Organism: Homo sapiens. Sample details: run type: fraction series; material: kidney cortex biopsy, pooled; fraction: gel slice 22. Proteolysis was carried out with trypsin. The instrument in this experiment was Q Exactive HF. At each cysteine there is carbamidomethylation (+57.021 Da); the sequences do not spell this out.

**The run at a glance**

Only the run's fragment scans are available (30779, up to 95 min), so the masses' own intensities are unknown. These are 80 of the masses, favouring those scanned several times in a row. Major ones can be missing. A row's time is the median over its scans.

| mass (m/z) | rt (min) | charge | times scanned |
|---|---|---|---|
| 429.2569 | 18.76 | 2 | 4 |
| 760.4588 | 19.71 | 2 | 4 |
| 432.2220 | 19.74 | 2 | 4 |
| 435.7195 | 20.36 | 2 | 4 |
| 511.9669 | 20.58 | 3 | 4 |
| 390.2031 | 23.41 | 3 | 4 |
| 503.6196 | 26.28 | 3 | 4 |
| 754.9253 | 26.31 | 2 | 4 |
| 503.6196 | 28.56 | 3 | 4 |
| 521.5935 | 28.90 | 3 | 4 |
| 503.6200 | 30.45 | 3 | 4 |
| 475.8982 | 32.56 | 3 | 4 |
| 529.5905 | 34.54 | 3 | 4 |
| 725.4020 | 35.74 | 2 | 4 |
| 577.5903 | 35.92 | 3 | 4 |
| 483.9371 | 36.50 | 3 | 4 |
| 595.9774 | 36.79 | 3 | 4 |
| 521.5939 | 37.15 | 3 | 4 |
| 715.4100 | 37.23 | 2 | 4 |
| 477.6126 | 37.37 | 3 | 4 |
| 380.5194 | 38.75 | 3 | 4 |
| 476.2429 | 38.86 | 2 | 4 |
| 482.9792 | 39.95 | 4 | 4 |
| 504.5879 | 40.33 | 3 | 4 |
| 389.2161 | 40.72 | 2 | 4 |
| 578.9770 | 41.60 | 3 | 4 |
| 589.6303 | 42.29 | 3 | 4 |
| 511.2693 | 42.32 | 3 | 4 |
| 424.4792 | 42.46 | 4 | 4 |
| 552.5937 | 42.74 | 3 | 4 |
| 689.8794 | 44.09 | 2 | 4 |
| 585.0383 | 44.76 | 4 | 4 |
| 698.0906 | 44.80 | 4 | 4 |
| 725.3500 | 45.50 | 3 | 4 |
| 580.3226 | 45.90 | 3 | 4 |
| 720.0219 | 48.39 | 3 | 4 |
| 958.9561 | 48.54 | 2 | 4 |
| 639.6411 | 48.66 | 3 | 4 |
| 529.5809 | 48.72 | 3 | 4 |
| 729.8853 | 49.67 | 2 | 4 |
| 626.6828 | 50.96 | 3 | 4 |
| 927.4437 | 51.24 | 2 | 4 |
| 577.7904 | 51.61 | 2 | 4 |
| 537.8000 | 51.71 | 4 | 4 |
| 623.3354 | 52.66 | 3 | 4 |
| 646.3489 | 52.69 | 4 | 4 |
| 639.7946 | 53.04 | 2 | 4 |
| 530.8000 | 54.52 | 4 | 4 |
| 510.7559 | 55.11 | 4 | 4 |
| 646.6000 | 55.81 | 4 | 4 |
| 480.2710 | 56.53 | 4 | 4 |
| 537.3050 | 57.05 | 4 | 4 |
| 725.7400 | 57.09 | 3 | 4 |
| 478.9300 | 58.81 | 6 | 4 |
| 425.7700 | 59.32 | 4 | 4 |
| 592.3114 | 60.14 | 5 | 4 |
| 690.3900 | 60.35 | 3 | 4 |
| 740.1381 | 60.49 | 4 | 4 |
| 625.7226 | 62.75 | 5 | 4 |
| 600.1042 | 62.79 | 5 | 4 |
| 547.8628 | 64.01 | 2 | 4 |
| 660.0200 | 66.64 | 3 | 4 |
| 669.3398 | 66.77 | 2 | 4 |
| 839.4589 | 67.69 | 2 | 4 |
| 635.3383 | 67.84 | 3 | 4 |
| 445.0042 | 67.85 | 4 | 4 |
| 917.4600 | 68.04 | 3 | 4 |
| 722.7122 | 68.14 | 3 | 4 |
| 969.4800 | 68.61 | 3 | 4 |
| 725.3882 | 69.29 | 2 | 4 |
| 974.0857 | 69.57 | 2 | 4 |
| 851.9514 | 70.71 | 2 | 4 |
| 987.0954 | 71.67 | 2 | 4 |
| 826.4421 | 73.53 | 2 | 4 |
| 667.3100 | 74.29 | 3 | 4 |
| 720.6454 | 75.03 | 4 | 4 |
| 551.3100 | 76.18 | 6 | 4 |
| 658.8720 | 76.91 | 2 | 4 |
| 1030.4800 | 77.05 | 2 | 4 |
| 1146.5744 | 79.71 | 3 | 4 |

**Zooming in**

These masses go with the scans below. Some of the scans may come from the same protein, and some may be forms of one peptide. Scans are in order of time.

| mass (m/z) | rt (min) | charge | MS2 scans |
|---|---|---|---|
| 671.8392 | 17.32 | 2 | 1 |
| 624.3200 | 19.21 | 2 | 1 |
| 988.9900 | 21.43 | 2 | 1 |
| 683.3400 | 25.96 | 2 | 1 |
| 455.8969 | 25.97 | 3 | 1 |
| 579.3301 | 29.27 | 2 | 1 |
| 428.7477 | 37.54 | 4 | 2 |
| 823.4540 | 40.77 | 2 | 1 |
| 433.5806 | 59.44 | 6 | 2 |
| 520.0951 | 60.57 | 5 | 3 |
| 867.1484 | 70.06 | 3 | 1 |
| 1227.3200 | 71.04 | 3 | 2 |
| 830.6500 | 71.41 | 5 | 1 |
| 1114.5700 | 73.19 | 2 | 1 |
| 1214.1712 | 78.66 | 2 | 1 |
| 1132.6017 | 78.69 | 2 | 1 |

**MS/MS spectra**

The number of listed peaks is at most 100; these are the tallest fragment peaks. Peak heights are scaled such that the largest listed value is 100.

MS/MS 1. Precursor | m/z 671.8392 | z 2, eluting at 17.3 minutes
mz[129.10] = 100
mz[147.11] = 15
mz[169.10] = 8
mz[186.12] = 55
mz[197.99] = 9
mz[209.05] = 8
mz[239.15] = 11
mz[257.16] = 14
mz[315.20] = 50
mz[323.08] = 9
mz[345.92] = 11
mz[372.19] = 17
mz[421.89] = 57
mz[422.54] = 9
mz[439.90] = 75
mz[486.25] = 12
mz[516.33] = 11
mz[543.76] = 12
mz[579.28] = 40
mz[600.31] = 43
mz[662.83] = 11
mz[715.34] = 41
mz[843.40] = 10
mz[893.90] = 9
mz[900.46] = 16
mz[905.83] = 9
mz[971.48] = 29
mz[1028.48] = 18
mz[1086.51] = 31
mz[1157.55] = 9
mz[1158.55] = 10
Suggested sequence: GKADAGKDGNNPAK, 99%
Protein: High mobility group nucleosome-binding domain-containing protein 4 (HMGN4, O00479)
Peak identities: 129.10 is y1-H2O+; 147.11 is y1+; 169.10 is b2-NH3+; 186.12 is b2+; 239.15 is b3-H2O+; 257.16 is b3+; 315.20 is y3+; 372.19 is b4+; 486.25 is y10++; 543.76 is y11++; 579.28 is y12++; 600.31 is y6+; 662.83 is precursor-H2O++; 715.34 is y7+; 900.46 is y9+; 971.48 is y10+; 1028.48 is b11+; 1086.51 is y11+; 1157.55 is y12+; 1158.55 is y12+ isotope

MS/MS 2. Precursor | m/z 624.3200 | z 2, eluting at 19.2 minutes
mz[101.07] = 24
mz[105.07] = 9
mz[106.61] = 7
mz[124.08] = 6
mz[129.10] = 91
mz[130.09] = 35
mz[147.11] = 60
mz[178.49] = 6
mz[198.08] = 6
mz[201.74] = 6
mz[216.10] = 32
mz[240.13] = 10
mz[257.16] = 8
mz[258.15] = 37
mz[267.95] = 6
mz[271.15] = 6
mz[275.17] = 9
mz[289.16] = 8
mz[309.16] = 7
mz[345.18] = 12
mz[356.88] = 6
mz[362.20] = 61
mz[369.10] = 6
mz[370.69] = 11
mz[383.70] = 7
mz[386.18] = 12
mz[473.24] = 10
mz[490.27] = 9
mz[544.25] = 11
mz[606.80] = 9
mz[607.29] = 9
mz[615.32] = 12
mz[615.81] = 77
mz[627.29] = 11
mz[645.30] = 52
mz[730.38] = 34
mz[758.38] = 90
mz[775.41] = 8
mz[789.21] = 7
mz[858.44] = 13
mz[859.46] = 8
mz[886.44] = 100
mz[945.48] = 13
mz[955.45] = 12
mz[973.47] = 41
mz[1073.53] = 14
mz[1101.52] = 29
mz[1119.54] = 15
Suggested sequence: NRDASTLQSQK, 99%
Protein: High mobility group nucleosome-binding domain-containing protein 4 (HMGN4, O00479)
Peak identities: 101.07 is imm(Q); 129.10 is y1-H2O+; 130.09 is y1-NH3+; 147.11 is y1+; 216.10 is internal QS; 257.16 is y2-H2O+; 258.15 is y2-NH3+; 271.15 is b2+; 275.17 is y2+; 345.18 is y3-NH3+; 362.20 is y3+; 370.69 is b7-H2O++; 386.18 is b3+; 473.24 is y4-NH3+; 490.27 is y4+; 544.25 is b5+; 615.32 is precursor-H2O++; 615.81 is precursor-NH3++; 627.29 is b6-H2O+; 645.30 is b6+; 730.38 is a7+; 758.38 is b7+; 858.44 is a8+; 886.44 is b8+; 945.48 is a9+; 955.45 is b9-H2O+; 973.47 is b9+; 1073.53 is a10+; 1101.52 is b10+

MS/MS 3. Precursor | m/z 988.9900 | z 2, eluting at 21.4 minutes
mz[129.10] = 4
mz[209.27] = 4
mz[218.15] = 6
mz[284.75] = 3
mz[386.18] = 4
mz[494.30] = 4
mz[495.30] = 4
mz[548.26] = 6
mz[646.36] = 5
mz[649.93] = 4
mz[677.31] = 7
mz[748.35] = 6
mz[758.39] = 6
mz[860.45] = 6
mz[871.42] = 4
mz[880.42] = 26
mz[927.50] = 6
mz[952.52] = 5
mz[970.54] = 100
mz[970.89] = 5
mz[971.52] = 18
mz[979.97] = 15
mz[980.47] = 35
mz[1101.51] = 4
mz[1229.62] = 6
Relative to scan 2, the neutral mass is about 729.34 Da heavier. The peaks in common include scan 2's b3+, b7+ and b10+.
Suggested sequence: NRDASTLQSQKAEGTGDAK, 90%
Protein: High mobility group nucleosome-binding domain-containing protein 4 (HMGN4, O00479)
Peak identities: 129.10 is y1-H2O+; 218.15 is y2+; 386.18 is b3+; 548.26 is y6+; 677.31 is y7+; 748.35 is y8+; 758.39 is b7+; 871.42 is b17-H2O++; 880.42 is b17++; 979.97 is precursor-H2O++; 980.47 is precursor-NH3++; 1101.51 is b10+; 1229.62 is b11+

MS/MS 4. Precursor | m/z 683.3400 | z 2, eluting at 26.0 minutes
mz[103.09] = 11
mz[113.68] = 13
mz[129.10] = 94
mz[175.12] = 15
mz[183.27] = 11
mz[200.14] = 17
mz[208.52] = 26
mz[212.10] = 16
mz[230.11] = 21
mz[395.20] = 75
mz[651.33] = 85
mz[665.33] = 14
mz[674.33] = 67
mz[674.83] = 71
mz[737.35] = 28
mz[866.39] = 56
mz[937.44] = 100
Suggested sequence: QTAKAEGLGDGYR, 99%
Protein: Adenosine 5'-monophosphoramidase HINT2 (HINT2, Q9BX68)
Peak identities: 175.12 is y1+; 200.14 is internal AK; 212.10 is b2-H2O+; 230.11 is b2+; 395.20 is y3+; 674.33 is precursor-H2O++; 674.83 is precursor-NH3++; 737.35 is y7+; 866.39 is y8+; 937.44 is y9+

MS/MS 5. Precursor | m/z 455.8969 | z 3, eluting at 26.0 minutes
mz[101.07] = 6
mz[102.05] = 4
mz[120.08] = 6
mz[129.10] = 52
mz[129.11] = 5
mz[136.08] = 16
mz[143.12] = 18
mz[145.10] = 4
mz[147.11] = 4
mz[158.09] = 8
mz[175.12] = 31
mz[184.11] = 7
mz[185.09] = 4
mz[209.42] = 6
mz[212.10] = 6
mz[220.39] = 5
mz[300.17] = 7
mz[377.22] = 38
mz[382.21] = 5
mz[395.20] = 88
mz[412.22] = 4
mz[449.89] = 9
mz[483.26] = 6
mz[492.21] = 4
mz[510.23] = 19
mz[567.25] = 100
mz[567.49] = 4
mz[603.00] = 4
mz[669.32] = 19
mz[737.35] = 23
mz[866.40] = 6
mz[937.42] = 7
The same neutral mass as scan 4, in a different charge state and at about the same time. Shared peaks include scan 4's y1+, y3+, y7+ and y8+.
Suggested sequence: QTAKAEGLGDGYR, 99%
Protein: Adenosine 5'-monophosphoramidase HINT2 (HINT2, Q9BX68)
Peak identities: 101.07 is a1+; 102.05 is imm(E); 136.08 is imm(Y); 158.09 is y1-NH3+; 175.12 is y1+; 212.10 is b2-H2O+; 395.20 is y3+; 412.22 is b4-NH3+; 449.89 is precursor-H2O+++; 483.26 is b5-NH3+; 510.23 is y4+; 567.25 is y5+; 669.32 is b7-NH3+; 737.35 is y7+; 866.40 is y8+

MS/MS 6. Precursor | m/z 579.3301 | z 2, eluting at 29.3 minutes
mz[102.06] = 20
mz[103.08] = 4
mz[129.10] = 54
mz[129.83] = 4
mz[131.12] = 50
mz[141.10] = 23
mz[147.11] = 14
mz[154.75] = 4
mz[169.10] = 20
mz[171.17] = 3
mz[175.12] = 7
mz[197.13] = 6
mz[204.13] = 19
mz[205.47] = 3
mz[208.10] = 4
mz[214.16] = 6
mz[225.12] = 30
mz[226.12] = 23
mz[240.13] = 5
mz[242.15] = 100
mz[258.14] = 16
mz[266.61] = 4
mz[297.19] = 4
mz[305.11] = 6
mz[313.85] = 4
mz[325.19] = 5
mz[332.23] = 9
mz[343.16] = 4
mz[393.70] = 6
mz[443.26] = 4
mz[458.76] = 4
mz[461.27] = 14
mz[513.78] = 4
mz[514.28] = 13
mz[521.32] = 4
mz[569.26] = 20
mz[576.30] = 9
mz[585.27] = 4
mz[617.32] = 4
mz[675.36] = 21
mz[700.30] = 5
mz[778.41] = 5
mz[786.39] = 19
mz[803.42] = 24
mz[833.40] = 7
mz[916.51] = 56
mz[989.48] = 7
Suggested sequence: LQIQVDEKGK, 99%
Protein: Iron-sulfur cluster assembly enzyme ISCU (ISCU, Q9H1K1)
Peak identities: 102.06 is imm(E); 129.10 is y1-H2O+; 147.11 is y1+; 204.13 is y2+; 214.16 is a2+; 225.12 is b2-NH3+; 240.13 is internal EK-H2O; 242.15 is b2+; 258.14 is internal EK; 332.23 is y3+; 393.70 is y7-NH3++; 443.26 is y4-H2O+; 458.76 is y8++; 461.27 is y4+; 513.78 is y9-H2O++; 514.28 is y9-NH3++; 576.30 is y5+; 675.36 is y6+; 786.39 is y7-NH3+; 803.42 is y7+; 916.51 is y8+

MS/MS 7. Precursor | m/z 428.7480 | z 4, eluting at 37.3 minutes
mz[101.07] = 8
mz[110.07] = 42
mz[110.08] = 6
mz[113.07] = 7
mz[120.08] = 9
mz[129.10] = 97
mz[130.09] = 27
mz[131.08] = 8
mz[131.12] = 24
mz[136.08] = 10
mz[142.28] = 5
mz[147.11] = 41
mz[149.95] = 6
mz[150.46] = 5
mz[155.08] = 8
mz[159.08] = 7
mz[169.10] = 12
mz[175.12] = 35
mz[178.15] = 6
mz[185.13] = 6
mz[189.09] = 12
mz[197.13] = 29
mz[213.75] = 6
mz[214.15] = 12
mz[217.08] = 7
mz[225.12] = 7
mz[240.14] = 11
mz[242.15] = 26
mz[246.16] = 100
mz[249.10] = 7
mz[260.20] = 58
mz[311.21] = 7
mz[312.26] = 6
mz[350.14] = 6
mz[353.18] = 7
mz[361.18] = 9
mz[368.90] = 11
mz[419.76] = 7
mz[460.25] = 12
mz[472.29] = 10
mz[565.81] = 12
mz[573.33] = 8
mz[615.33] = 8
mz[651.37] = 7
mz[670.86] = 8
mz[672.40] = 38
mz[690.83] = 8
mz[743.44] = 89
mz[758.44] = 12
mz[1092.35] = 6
Suggested sequence: LQIQVDEKGKIVDAR, 99%
Protein: Iron-sulfur cluster assembly enzyme ISCU (ISCU, Q9H1K1)
Peak identities: 101.07 is imm(Q); 175.12 is y1+; 214.15 is a2+; 225.12 is b2-NH3+; 242.15 is b2+; 246.16 is y2+; 361.18 is y3+; 460.25 is y4+; 565.81 is y10++; 573.33 is y5+; 670.86 is y12-NH3++; 758.44 is y7+

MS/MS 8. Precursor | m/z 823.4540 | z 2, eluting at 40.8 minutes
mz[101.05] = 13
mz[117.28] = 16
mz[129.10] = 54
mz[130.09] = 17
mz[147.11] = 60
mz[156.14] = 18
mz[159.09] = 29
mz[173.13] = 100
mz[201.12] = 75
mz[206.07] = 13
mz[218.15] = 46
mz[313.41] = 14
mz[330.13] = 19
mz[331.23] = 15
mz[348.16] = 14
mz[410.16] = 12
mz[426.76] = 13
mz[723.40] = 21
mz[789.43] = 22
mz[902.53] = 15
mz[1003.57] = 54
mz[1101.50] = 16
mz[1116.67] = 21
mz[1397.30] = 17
Suggested sequence: TVEEALTIKNTDIAK, 99%
Protein: Iron-sulfur cluster assembly enzyme ISCU (ISCU, Q9H1K1)
Peak identities: 129.10 is y1-H2O+; 130.09 is y1-NH3+; 147.11 is y1+; 173.13 is a2+; 201.12 is b2+; 218.15 is y2+; 330.13 is internal EEA; 331.23 is y3+; 723.40 is y13++; 789.43 is y7+; 902.53 is y8+; 1003.57 is y9+; 1116.67 is y10+

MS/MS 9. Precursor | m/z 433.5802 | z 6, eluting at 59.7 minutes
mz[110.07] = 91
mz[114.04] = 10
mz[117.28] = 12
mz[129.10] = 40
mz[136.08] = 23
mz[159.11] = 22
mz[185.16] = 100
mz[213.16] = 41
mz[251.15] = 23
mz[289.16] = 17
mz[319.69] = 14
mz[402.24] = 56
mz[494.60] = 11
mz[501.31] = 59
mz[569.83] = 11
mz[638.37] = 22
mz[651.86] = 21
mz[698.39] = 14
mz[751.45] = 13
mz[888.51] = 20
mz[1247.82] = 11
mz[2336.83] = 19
Suggested sequence: LVINDGKLGAQSVYHLHIHVLGGR, 90%
Protein: Adenosine 5'-monophosphoramidase HINT2 (HINT2, Q9BX68)
Peak identities: 110.07 is imm(H); 136.08 is imm(Y); 185.16 is a2+; 213.16 is b2+; 251.15 is internal HL; 289.16 is y3+; 319.69 is y6++; 402.24 is y4+; 501.31 is y5+; 569.83 is y10++; 638.37 is y6+; 751.45 is y7+; 888.51 is y8+

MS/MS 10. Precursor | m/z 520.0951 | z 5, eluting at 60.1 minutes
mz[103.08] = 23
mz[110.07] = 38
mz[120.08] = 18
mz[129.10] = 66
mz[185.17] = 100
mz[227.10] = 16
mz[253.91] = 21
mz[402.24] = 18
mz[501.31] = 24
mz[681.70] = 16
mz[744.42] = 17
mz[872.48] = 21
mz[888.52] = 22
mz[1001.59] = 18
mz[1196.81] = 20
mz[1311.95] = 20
Same neutral mass as scan 9, at another charge and at about the same time. Shared peaks include that scan's y4+, y5+ and y8+.
Suggested sequence: LVINDGKLGAQSVYHLHIHVLGGR, 90%
Protein: Adenosine 5'-monophosphoramidase HINT2 (HINT2, Q9BX68)
Peak identities: 110.07 is imm(H); 185.17 is a2+; 402.24 is y4+; 501.31 is y5+; 744.42 is y13++; 872.48 is y16++; 888.52 is y8+; 1001.59 is y9+

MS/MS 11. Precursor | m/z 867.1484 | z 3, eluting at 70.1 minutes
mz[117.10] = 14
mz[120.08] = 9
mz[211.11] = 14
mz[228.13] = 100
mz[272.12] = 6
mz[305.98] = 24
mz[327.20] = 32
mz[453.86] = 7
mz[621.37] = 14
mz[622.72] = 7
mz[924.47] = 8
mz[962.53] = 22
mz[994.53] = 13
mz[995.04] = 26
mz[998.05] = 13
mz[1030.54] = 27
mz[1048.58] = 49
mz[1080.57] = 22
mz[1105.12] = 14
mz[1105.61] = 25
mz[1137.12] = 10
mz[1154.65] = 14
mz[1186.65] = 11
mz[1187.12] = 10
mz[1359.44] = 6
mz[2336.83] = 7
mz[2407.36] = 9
Suggested sequence: VQVLTAGSLM(ox)GLGDIISQQLVERR, 90%
Protein: Mitochondrial inner membrane protein Mpv17 (MPV17, P39210)
Peak identities: 211.11 is b2-NH3+; 228.13 is b2+; 327.20 is b3+; 621.37 is y10++; 962.53 is y18-CH4SO++; 994.53 is y18++; 1048.58 is y20-CH4SO++; 1080.57 is y20++; 1105.12 is y21-CH4SO++; 1137.12 is y21++; 1186.65 is b12+

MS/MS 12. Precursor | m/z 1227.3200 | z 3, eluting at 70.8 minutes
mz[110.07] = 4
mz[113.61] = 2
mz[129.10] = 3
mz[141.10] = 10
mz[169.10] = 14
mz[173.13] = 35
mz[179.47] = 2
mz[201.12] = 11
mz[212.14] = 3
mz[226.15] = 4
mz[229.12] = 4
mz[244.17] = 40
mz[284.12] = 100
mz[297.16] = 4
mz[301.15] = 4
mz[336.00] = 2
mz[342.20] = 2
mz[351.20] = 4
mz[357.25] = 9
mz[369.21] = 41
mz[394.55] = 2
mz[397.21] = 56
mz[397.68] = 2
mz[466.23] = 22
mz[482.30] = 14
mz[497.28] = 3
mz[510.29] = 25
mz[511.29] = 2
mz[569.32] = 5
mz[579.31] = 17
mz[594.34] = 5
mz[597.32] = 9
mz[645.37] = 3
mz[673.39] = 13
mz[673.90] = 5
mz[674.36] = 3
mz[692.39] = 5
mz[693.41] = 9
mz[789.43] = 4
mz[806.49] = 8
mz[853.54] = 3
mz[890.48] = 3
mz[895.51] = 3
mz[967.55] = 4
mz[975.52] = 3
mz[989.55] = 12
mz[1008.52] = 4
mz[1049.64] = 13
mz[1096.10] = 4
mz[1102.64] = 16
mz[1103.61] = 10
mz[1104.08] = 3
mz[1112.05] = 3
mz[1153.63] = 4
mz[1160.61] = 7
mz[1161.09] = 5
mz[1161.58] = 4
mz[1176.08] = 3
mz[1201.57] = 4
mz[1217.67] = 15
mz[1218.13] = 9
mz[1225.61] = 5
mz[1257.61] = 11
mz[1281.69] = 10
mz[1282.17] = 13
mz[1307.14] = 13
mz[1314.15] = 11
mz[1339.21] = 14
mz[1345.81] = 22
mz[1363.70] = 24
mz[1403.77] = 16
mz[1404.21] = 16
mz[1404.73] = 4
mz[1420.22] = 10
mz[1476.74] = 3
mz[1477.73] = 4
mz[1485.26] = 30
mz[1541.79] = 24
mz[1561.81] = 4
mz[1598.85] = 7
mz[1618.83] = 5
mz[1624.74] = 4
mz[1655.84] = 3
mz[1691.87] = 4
Suggested sequence: SLPADILYEDQQCLVFRDVAPQAPVHFLVIPK isolated at M+1, 90%
Protein: Adenosine 5'-monophosphoramidase HINT2 (HINT2, Q9BX68)
Peak identities: 110.07 is imm(H); 129.10 is y1-H2O+; 173.13 is a2+; 201.12 is b2+; 226.15 is y2-H2O+; 244.17 is y2+; 284.12 is internal PAD; 297.16 is internal APQ; 342.20 is internal DIL; 351.20 is b4-H2O+; 357.25 is y3+; 369.21 is b4+; 397.21 is internal LPAD; 466.23 is b5-H2O+; 497.28 is internal VHFL; 510.29 is internal PADIL; 569.32 is a6+; 579.31 is b6-H2O+; 594.34 is internal PVHFL; 597.32 is b6+; 692.39 is b7-H2O+; 693.41 is internal PVHFLV; 853.54 is y7+; 967.55 is y17++; 1049.64 is y9+; 1153.63 is y20++; 1217.67 is y21++; 1281.69 is y22++; 1307.14 is b23-NH3++; 1339.21 is y23++; 1345.81 is y12+; 1404.73 is b25-H2O++; 1476.74 is y25-NH3++; 1485.26 is y25++; 1541.79 is y26++; 1655.84 is y28++

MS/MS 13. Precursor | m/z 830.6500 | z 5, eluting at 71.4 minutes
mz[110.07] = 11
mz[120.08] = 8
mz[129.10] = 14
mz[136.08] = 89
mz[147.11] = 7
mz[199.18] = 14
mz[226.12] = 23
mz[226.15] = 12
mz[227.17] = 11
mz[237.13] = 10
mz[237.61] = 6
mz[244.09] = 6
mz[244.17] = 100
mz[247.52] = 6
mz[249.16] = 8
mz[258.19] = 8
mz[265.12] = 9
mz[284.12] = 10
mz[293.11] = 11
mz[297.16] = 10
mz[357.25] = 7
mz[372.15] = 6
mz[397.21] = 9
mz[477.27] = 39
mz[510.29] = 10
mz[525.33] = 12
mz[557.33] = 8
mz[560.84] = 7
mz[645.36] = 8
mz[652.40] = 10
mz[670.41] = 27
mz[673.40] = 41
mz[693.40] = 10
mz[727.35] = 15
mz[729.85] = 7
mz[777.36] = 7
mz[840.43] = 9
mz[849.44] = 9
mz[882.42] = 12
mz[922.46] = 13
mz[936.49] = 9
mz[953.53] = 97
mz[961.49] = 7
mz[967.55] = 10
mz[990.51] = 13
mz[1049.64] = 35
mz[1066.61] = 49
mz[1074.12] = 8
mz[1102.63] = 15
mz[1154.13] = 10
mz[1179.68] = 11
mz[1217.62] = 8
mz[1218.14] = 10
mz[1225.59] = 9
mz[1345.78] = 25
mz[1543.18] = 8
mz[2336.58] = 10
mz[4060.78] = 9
Suggested sequence: ILDKSLPADILYEDQQ(deam)CLVFRDVAPQAPVHFLVIPK, 20%; or ILDKSLPADILYEDQQCLVFRDVAPQAPVHFLVIPK isolated at M+1, 5%; or ILDKSLPADILYEDQ(deam)QCLVFRDVAPQAPVHFLVIPK, 5%
Protein: Adenosine 5'-monophosphoramidase HINT2 (HINT2, Q9BX68), if the peptide is right
Peak identities for the leading candidate: 110.07 is imm(H); 120.08 is imm(F); 129.10 is y1-H2O+; 136.08 is imm(Y); 147.11 is y1+; 199.18 is a2+; 226.12 is internal PQ; 226.15 is y2-H2O+; 227.17 is b2+; 237.13 is internal VH; 244.17 is y2+; 265.12 is internal YE-CO; 284.12 is internal PAD; 293.11 is internal YE; 297.16 is internal APQ; 357.25 is y3+; 397.21 is internal LPAD; 477.27 is b9++; 510.29 is internal PADIL; 525.33 is y9++; 557.33 is b5+; 560.84 is y10++; 645.36 is y17+++; 652.40 is b6-H2O+; 670.41 is b6+; 673.40 is y12++; 693.40 is internal PVHFLV; 840.43 is b21+++; 849.44 is b15-NH3++; 922.46 is b16++; 936.49 is y24+++; 953.53 is b9+; 967.55 is y17++; 1049.64 is y9+; 1066.61 is b10+; 1179.68 is b11+; 1218.14 is y21++; 1345.78 is y12+

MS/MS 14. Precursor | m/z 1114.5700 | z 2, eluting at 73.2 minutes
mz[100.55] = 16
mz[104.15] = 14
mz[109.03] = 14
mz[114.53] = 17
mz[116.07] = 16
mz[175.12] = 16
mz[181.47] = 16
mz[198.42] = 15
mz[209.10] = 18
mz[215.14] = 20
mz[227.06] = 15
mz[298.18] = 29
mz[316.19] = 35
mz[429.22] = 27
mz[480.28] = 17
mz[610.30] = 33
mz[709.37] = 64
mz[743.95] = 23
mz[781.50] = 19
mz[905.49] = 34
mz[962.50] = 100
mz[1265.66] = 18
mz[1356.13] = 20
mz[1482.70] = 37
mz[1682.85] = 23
Suggested sequence: TLTMVSLGCGFVGPVVGGWYK, 90%
Protein: Mitochondrial inner membrane protein Mpv17 (MPV17, P39210)
Peak identities: 215.14 is b2+; 298.18 is b3-H2O+; 316.19 is b3+; 429.22 is b4-H2O+; 610.30 is y5+; 709.37 is y6+; 905.49 is y8+; 962.50 is y9+; 1265.66 is y12+; 1482.70 is y14+; 1682.85 is y16+

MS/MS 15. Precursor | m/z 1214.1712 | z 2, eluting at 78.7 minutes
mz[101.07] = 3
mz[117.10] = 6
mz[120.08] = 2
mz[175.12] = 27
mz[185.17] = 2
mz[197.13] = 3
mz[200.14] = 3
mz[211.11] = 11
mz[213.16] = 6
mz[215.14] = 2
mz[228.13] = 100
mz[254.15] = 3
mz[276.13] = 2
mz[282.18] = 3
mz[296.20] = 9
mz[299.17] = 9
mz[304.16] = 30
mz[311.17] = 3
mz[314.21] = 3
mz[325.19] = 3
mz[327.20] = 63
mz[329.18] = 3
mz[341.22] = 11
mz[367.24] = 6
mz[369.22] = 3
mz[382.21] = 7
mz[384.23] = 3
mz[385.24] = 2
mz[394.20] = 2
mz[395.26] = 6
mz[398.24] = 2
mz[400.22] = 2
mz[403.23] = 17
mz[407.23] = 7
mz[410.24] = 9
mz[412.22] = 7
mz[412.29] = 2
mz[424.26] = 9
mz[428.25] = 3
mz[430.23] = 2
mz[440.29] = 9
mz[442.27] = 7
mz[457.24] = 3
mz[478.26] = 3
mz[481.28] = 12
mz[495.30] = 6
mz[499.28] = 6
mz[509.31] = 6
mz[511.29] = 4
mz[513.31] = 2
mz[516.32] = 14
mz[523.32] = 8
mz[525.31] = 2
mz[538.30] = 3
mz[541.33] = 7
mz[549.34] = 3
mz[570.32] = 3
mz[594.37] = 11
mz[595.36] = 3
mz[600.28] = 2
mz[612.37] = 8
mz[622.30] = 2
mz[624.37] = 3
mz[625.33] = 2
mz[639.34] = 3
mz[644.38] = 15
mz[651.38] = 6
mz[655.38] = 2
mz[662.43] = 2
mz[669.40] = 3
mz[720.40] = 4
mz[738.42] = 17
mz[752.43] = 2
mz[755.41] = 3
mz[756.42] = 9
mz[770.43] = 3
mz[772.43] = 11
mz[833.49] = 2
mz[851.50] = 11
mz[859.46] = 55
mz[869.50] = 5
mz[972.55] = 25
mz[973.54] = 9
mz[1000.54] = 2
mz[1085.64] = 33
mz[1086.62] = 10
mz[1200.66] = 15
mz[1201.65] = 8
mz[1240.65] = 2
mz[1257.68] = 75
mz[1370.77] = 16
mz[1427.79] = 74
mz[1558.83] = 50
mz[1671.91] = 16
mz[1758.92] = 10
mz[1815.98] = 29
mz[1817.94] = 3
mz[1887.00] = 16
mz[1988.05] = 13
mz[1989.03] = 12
Suggested sequence: VQVLTAGSLMGLGDIISQQLVER, 99%
Protein: Mitochondrial inner membrane protein Mpv17 (MPV17, P39210)
Peak identities: 101.07 is imm(Q); 175.12 is y1+; 185.17 is internal VL-CO; 197.13 is internal LT-H2O; 200.14 is a2+; 211.11 is b2-NH3+; 213.16 is internal VL; 215.14 is internal LT; 228.13 is b2+; 296.20 is internal VLT-H2O; 304.16 is y2+; 311.17 is internal ISQ-H2O; 314.21 is internal VLT; 327.20 is b3+; 329.18 is internal ISQ; 341.22 is internal QVL; 385.24 is internal VLTA; 403.23 is y3+; 440.29 is b4+; 442.27 is internal QVLT; 457.24 is internal ISQQ; 499.28 is y4-NH3+; 516.32 is y4+; 523.32 is b5-H2O+; 541.33 is b5+; 594.37 is b6-H2O+; 612.37 is b6+; 644.38 is y5+; 651.38 is b7-H2O+; 669.40 is b7+; 738.42 is b8-H2O+; 755.41 is y6-NH3+; 756.42 is b8+; 772.43 is y6+; 851.50 is b9-H2O+; 859.46 is y7+; 869.50 is b9+; 972.55 is y8+; 1000.54 is b10+; 1085.64 is y9+; 1200.66 is y10+; 1240.65 is y11-NH3+; 1257.68 is y11+; 1370.77 is y12+; 1427.79 is y13+; 1558.83 is y14+; 1671.91 is y15+; 1758.92 is y16+; 1815.98 is y17+; 1887.00 is y18+; 1988.05 is y19+

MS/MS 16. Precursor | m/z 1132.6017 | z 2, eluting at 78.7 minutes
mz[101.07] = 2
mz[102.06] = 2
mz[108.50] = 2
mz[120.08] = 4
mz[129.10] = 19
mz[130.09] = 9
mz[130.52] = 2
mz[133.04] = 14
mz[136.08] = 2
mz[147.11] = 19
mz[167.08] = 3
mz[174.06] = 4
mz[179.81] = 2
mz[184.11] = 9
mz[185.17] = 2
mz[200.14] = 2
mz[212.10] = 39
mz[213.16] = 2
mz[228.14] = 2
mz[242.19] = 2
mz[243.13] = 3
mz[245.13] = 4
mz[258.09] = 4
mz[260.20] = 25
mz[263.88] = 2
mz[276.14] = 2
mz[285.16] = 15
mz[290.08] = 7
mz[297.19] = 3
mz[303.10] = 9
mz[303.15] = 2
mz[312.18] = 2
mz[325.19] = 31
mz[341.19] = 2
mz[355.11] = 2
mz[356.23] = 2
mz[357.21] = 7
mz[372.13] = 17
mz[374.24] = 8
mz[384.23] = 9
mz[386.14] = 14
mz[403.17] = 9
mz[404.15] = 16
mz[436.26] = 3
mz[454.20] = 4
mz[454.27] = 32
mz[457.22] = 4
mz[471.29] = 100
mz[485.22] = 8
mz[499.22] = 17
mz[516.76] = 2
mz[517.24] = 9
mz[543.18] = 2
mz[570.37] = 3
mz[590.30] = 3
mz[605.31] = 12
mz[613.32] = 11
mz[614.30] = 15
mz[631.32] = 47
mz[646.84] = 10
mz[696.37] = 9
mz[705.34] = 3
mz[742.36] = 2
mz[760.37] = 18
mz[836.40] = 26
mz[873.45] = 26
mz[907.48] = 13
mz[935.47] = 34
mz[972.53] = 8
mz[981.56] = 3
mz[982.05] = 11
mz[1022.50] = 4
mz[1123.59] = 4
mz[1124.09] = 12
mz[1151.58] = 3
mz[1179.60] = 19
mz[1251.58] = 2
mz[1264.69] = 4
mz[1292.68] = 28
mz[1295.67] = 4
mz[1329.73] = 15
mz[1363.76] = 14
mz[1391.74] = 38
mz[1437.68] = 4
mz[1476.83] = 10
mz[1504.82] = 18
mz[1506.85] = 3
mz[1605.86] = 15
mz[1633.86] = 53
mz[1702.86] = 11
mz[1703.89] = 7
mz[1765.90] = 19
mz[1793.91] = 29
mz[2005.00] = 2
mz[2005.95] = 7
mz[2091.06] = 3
Suggested sequence: (ac)-METLYRVPFLVLECPNLK, 90%
Protein: Oligosaccharyltransferase complex subunit OSTC (OSTC, Q9NRP0)
Peak identities: 102.06 is imm(E); 120.08 is imm(F); 129.10 is y1-H2O+; 130.09 is y1-NH3+; 133.04 is imm(C(cam)); 136.08 is imm(Y); 147.11 is y1+; 174.06 is b1+; 184.11 is internal PN-CO; 185.17 is internal LV-CO; 200.14 is internal NL-CO; 212.10 is internal PN; 213.16 is internal LV; 228.14 is internal NL; 242.19 is y2-H2O+; 243.13 is internal LE; 245.13 is internal PF; 258.09 is internal CP; 260.20 is y2+; 290.08 is internal EC; 303.10 is b2+; 325.19 is internal PNL; 356.23 is y3-H2O+; 357.21 is y3-NH3+; 372.13 is internal CPN; 374.24 is y3+; 386.14 is b3-H2O+; 403.17 is internal LEC; 404.15 is b3+; 454.27 is y4-NH3+; 471.29 is y4+; 485.22 is internal CPNL; 499.22 is b4-H2O+; 517.24 is b4+; 590.30 is b9++; 614.30 is y5-NH3+; 631.32 is y5+; 646.84 is b10++; 696.37 is b11++; 742.36 is y6-H2O+; 760.37 is y6+; 836.40 is b6+; 873.45 is y7+; 907.48 is a7+; 935.47 is b7+; 972.53 is y8+; 981.56 is y16++; 1123.59 is precursor-H2O++; 1124.09 is precursor-NH3++; 1179.60 is b9+; 1292.68 is b10+; 1329.73 is y11+; 1391.74 is b11+; 1476.83 is a12+; 1504.82 is b12+; 1633.86 is b13+; 1765.90 is a14+; 1793.91 is b14+; 2005.00 is b16+

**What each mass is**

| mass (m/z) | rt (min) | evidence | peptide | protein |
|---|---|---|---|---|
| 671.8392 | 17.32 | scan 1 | GKADAGKDGNNPAK | HMGN4 |
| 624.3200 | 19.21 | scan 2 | NRDASTLQSQK | HMGN4 |
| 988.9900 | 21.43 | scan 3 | NRDASTLQSQKAEGTGDAK | HMGN4 |
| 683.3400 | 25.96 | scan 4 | QTAKAEGLGDGYR | HINT2 |
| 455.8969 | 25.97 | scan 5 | QTAKAEGLGDGYR | HINT2 |
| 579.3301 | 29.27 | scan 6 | LQIQVDEKGK | ISCU |
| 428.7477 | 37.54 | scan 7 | LQIQVDEKGKIVDAR | ISCU |
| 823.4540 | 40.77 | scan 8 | TVEEALTIKNTDIAK | ISCU |
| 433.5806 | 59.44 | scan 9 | LVINDGKLGAQSVYHLHIHVLGGR | HINT2 |
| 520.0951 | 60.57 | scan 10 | LVINDGKLGAQSVYHLHIHVLGGR | HINT2 |
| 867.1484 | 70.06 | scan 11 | VQVLTAGSLM(ox)GLGDIISQQLVERR | MPV17 |
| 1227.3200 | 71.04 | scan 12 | SLPADILYEDQQCLVFRDVAPQAPVHFLVIPK isolated at M+1 | HINT2 |
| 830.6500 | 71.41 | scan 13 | ILDKSLPADILYEDQQ(deam)CLVFRDVAPQAPVHFLVIPK (only a guess) | HINT2, if the peptide is right |
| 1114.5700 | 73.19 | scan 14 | TLTMVSLGCGFVGPVVGGWYK | MPV17 |
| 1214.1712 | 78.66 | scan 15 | VQVLTAGSLMGLGDIISQQLVER | MPV17 |
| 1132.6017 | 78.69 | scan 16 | (ac)-METLYRVPFLVLECPNLK | OSTC |

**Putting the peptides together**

- Scans 1, 2 and 3: 3 peptides of High mobility group nucleosome-binding domain-containing protein 4 (HMGN4, O00479). These scans cover residues 58-90 of its 90 residues.
- Scans 4, 5, 9, 10 and 12: 3 peptides of Adenosine 5'-monophosphoramidase HINT2 (HINT2, Q9BX68). These scans cover residues 63-94 and 120-156 of its 163 residues. Scan 13 may belong here too.
- Scans 6, 7 and 8: 3 peptides of Iron-sulfur cluster assembly enzyme ISCU (ISCU, Q9H1K1). These scans cover residues 75-89 and 113-127 of its 167 residues.
- Scans 11, 14 and 15: 3 peptides of Mitochondrial inner membrane protein Mpv17 (MPV17, P39210). These scans cover residues 18-41 and 51-71 of its 176 residues.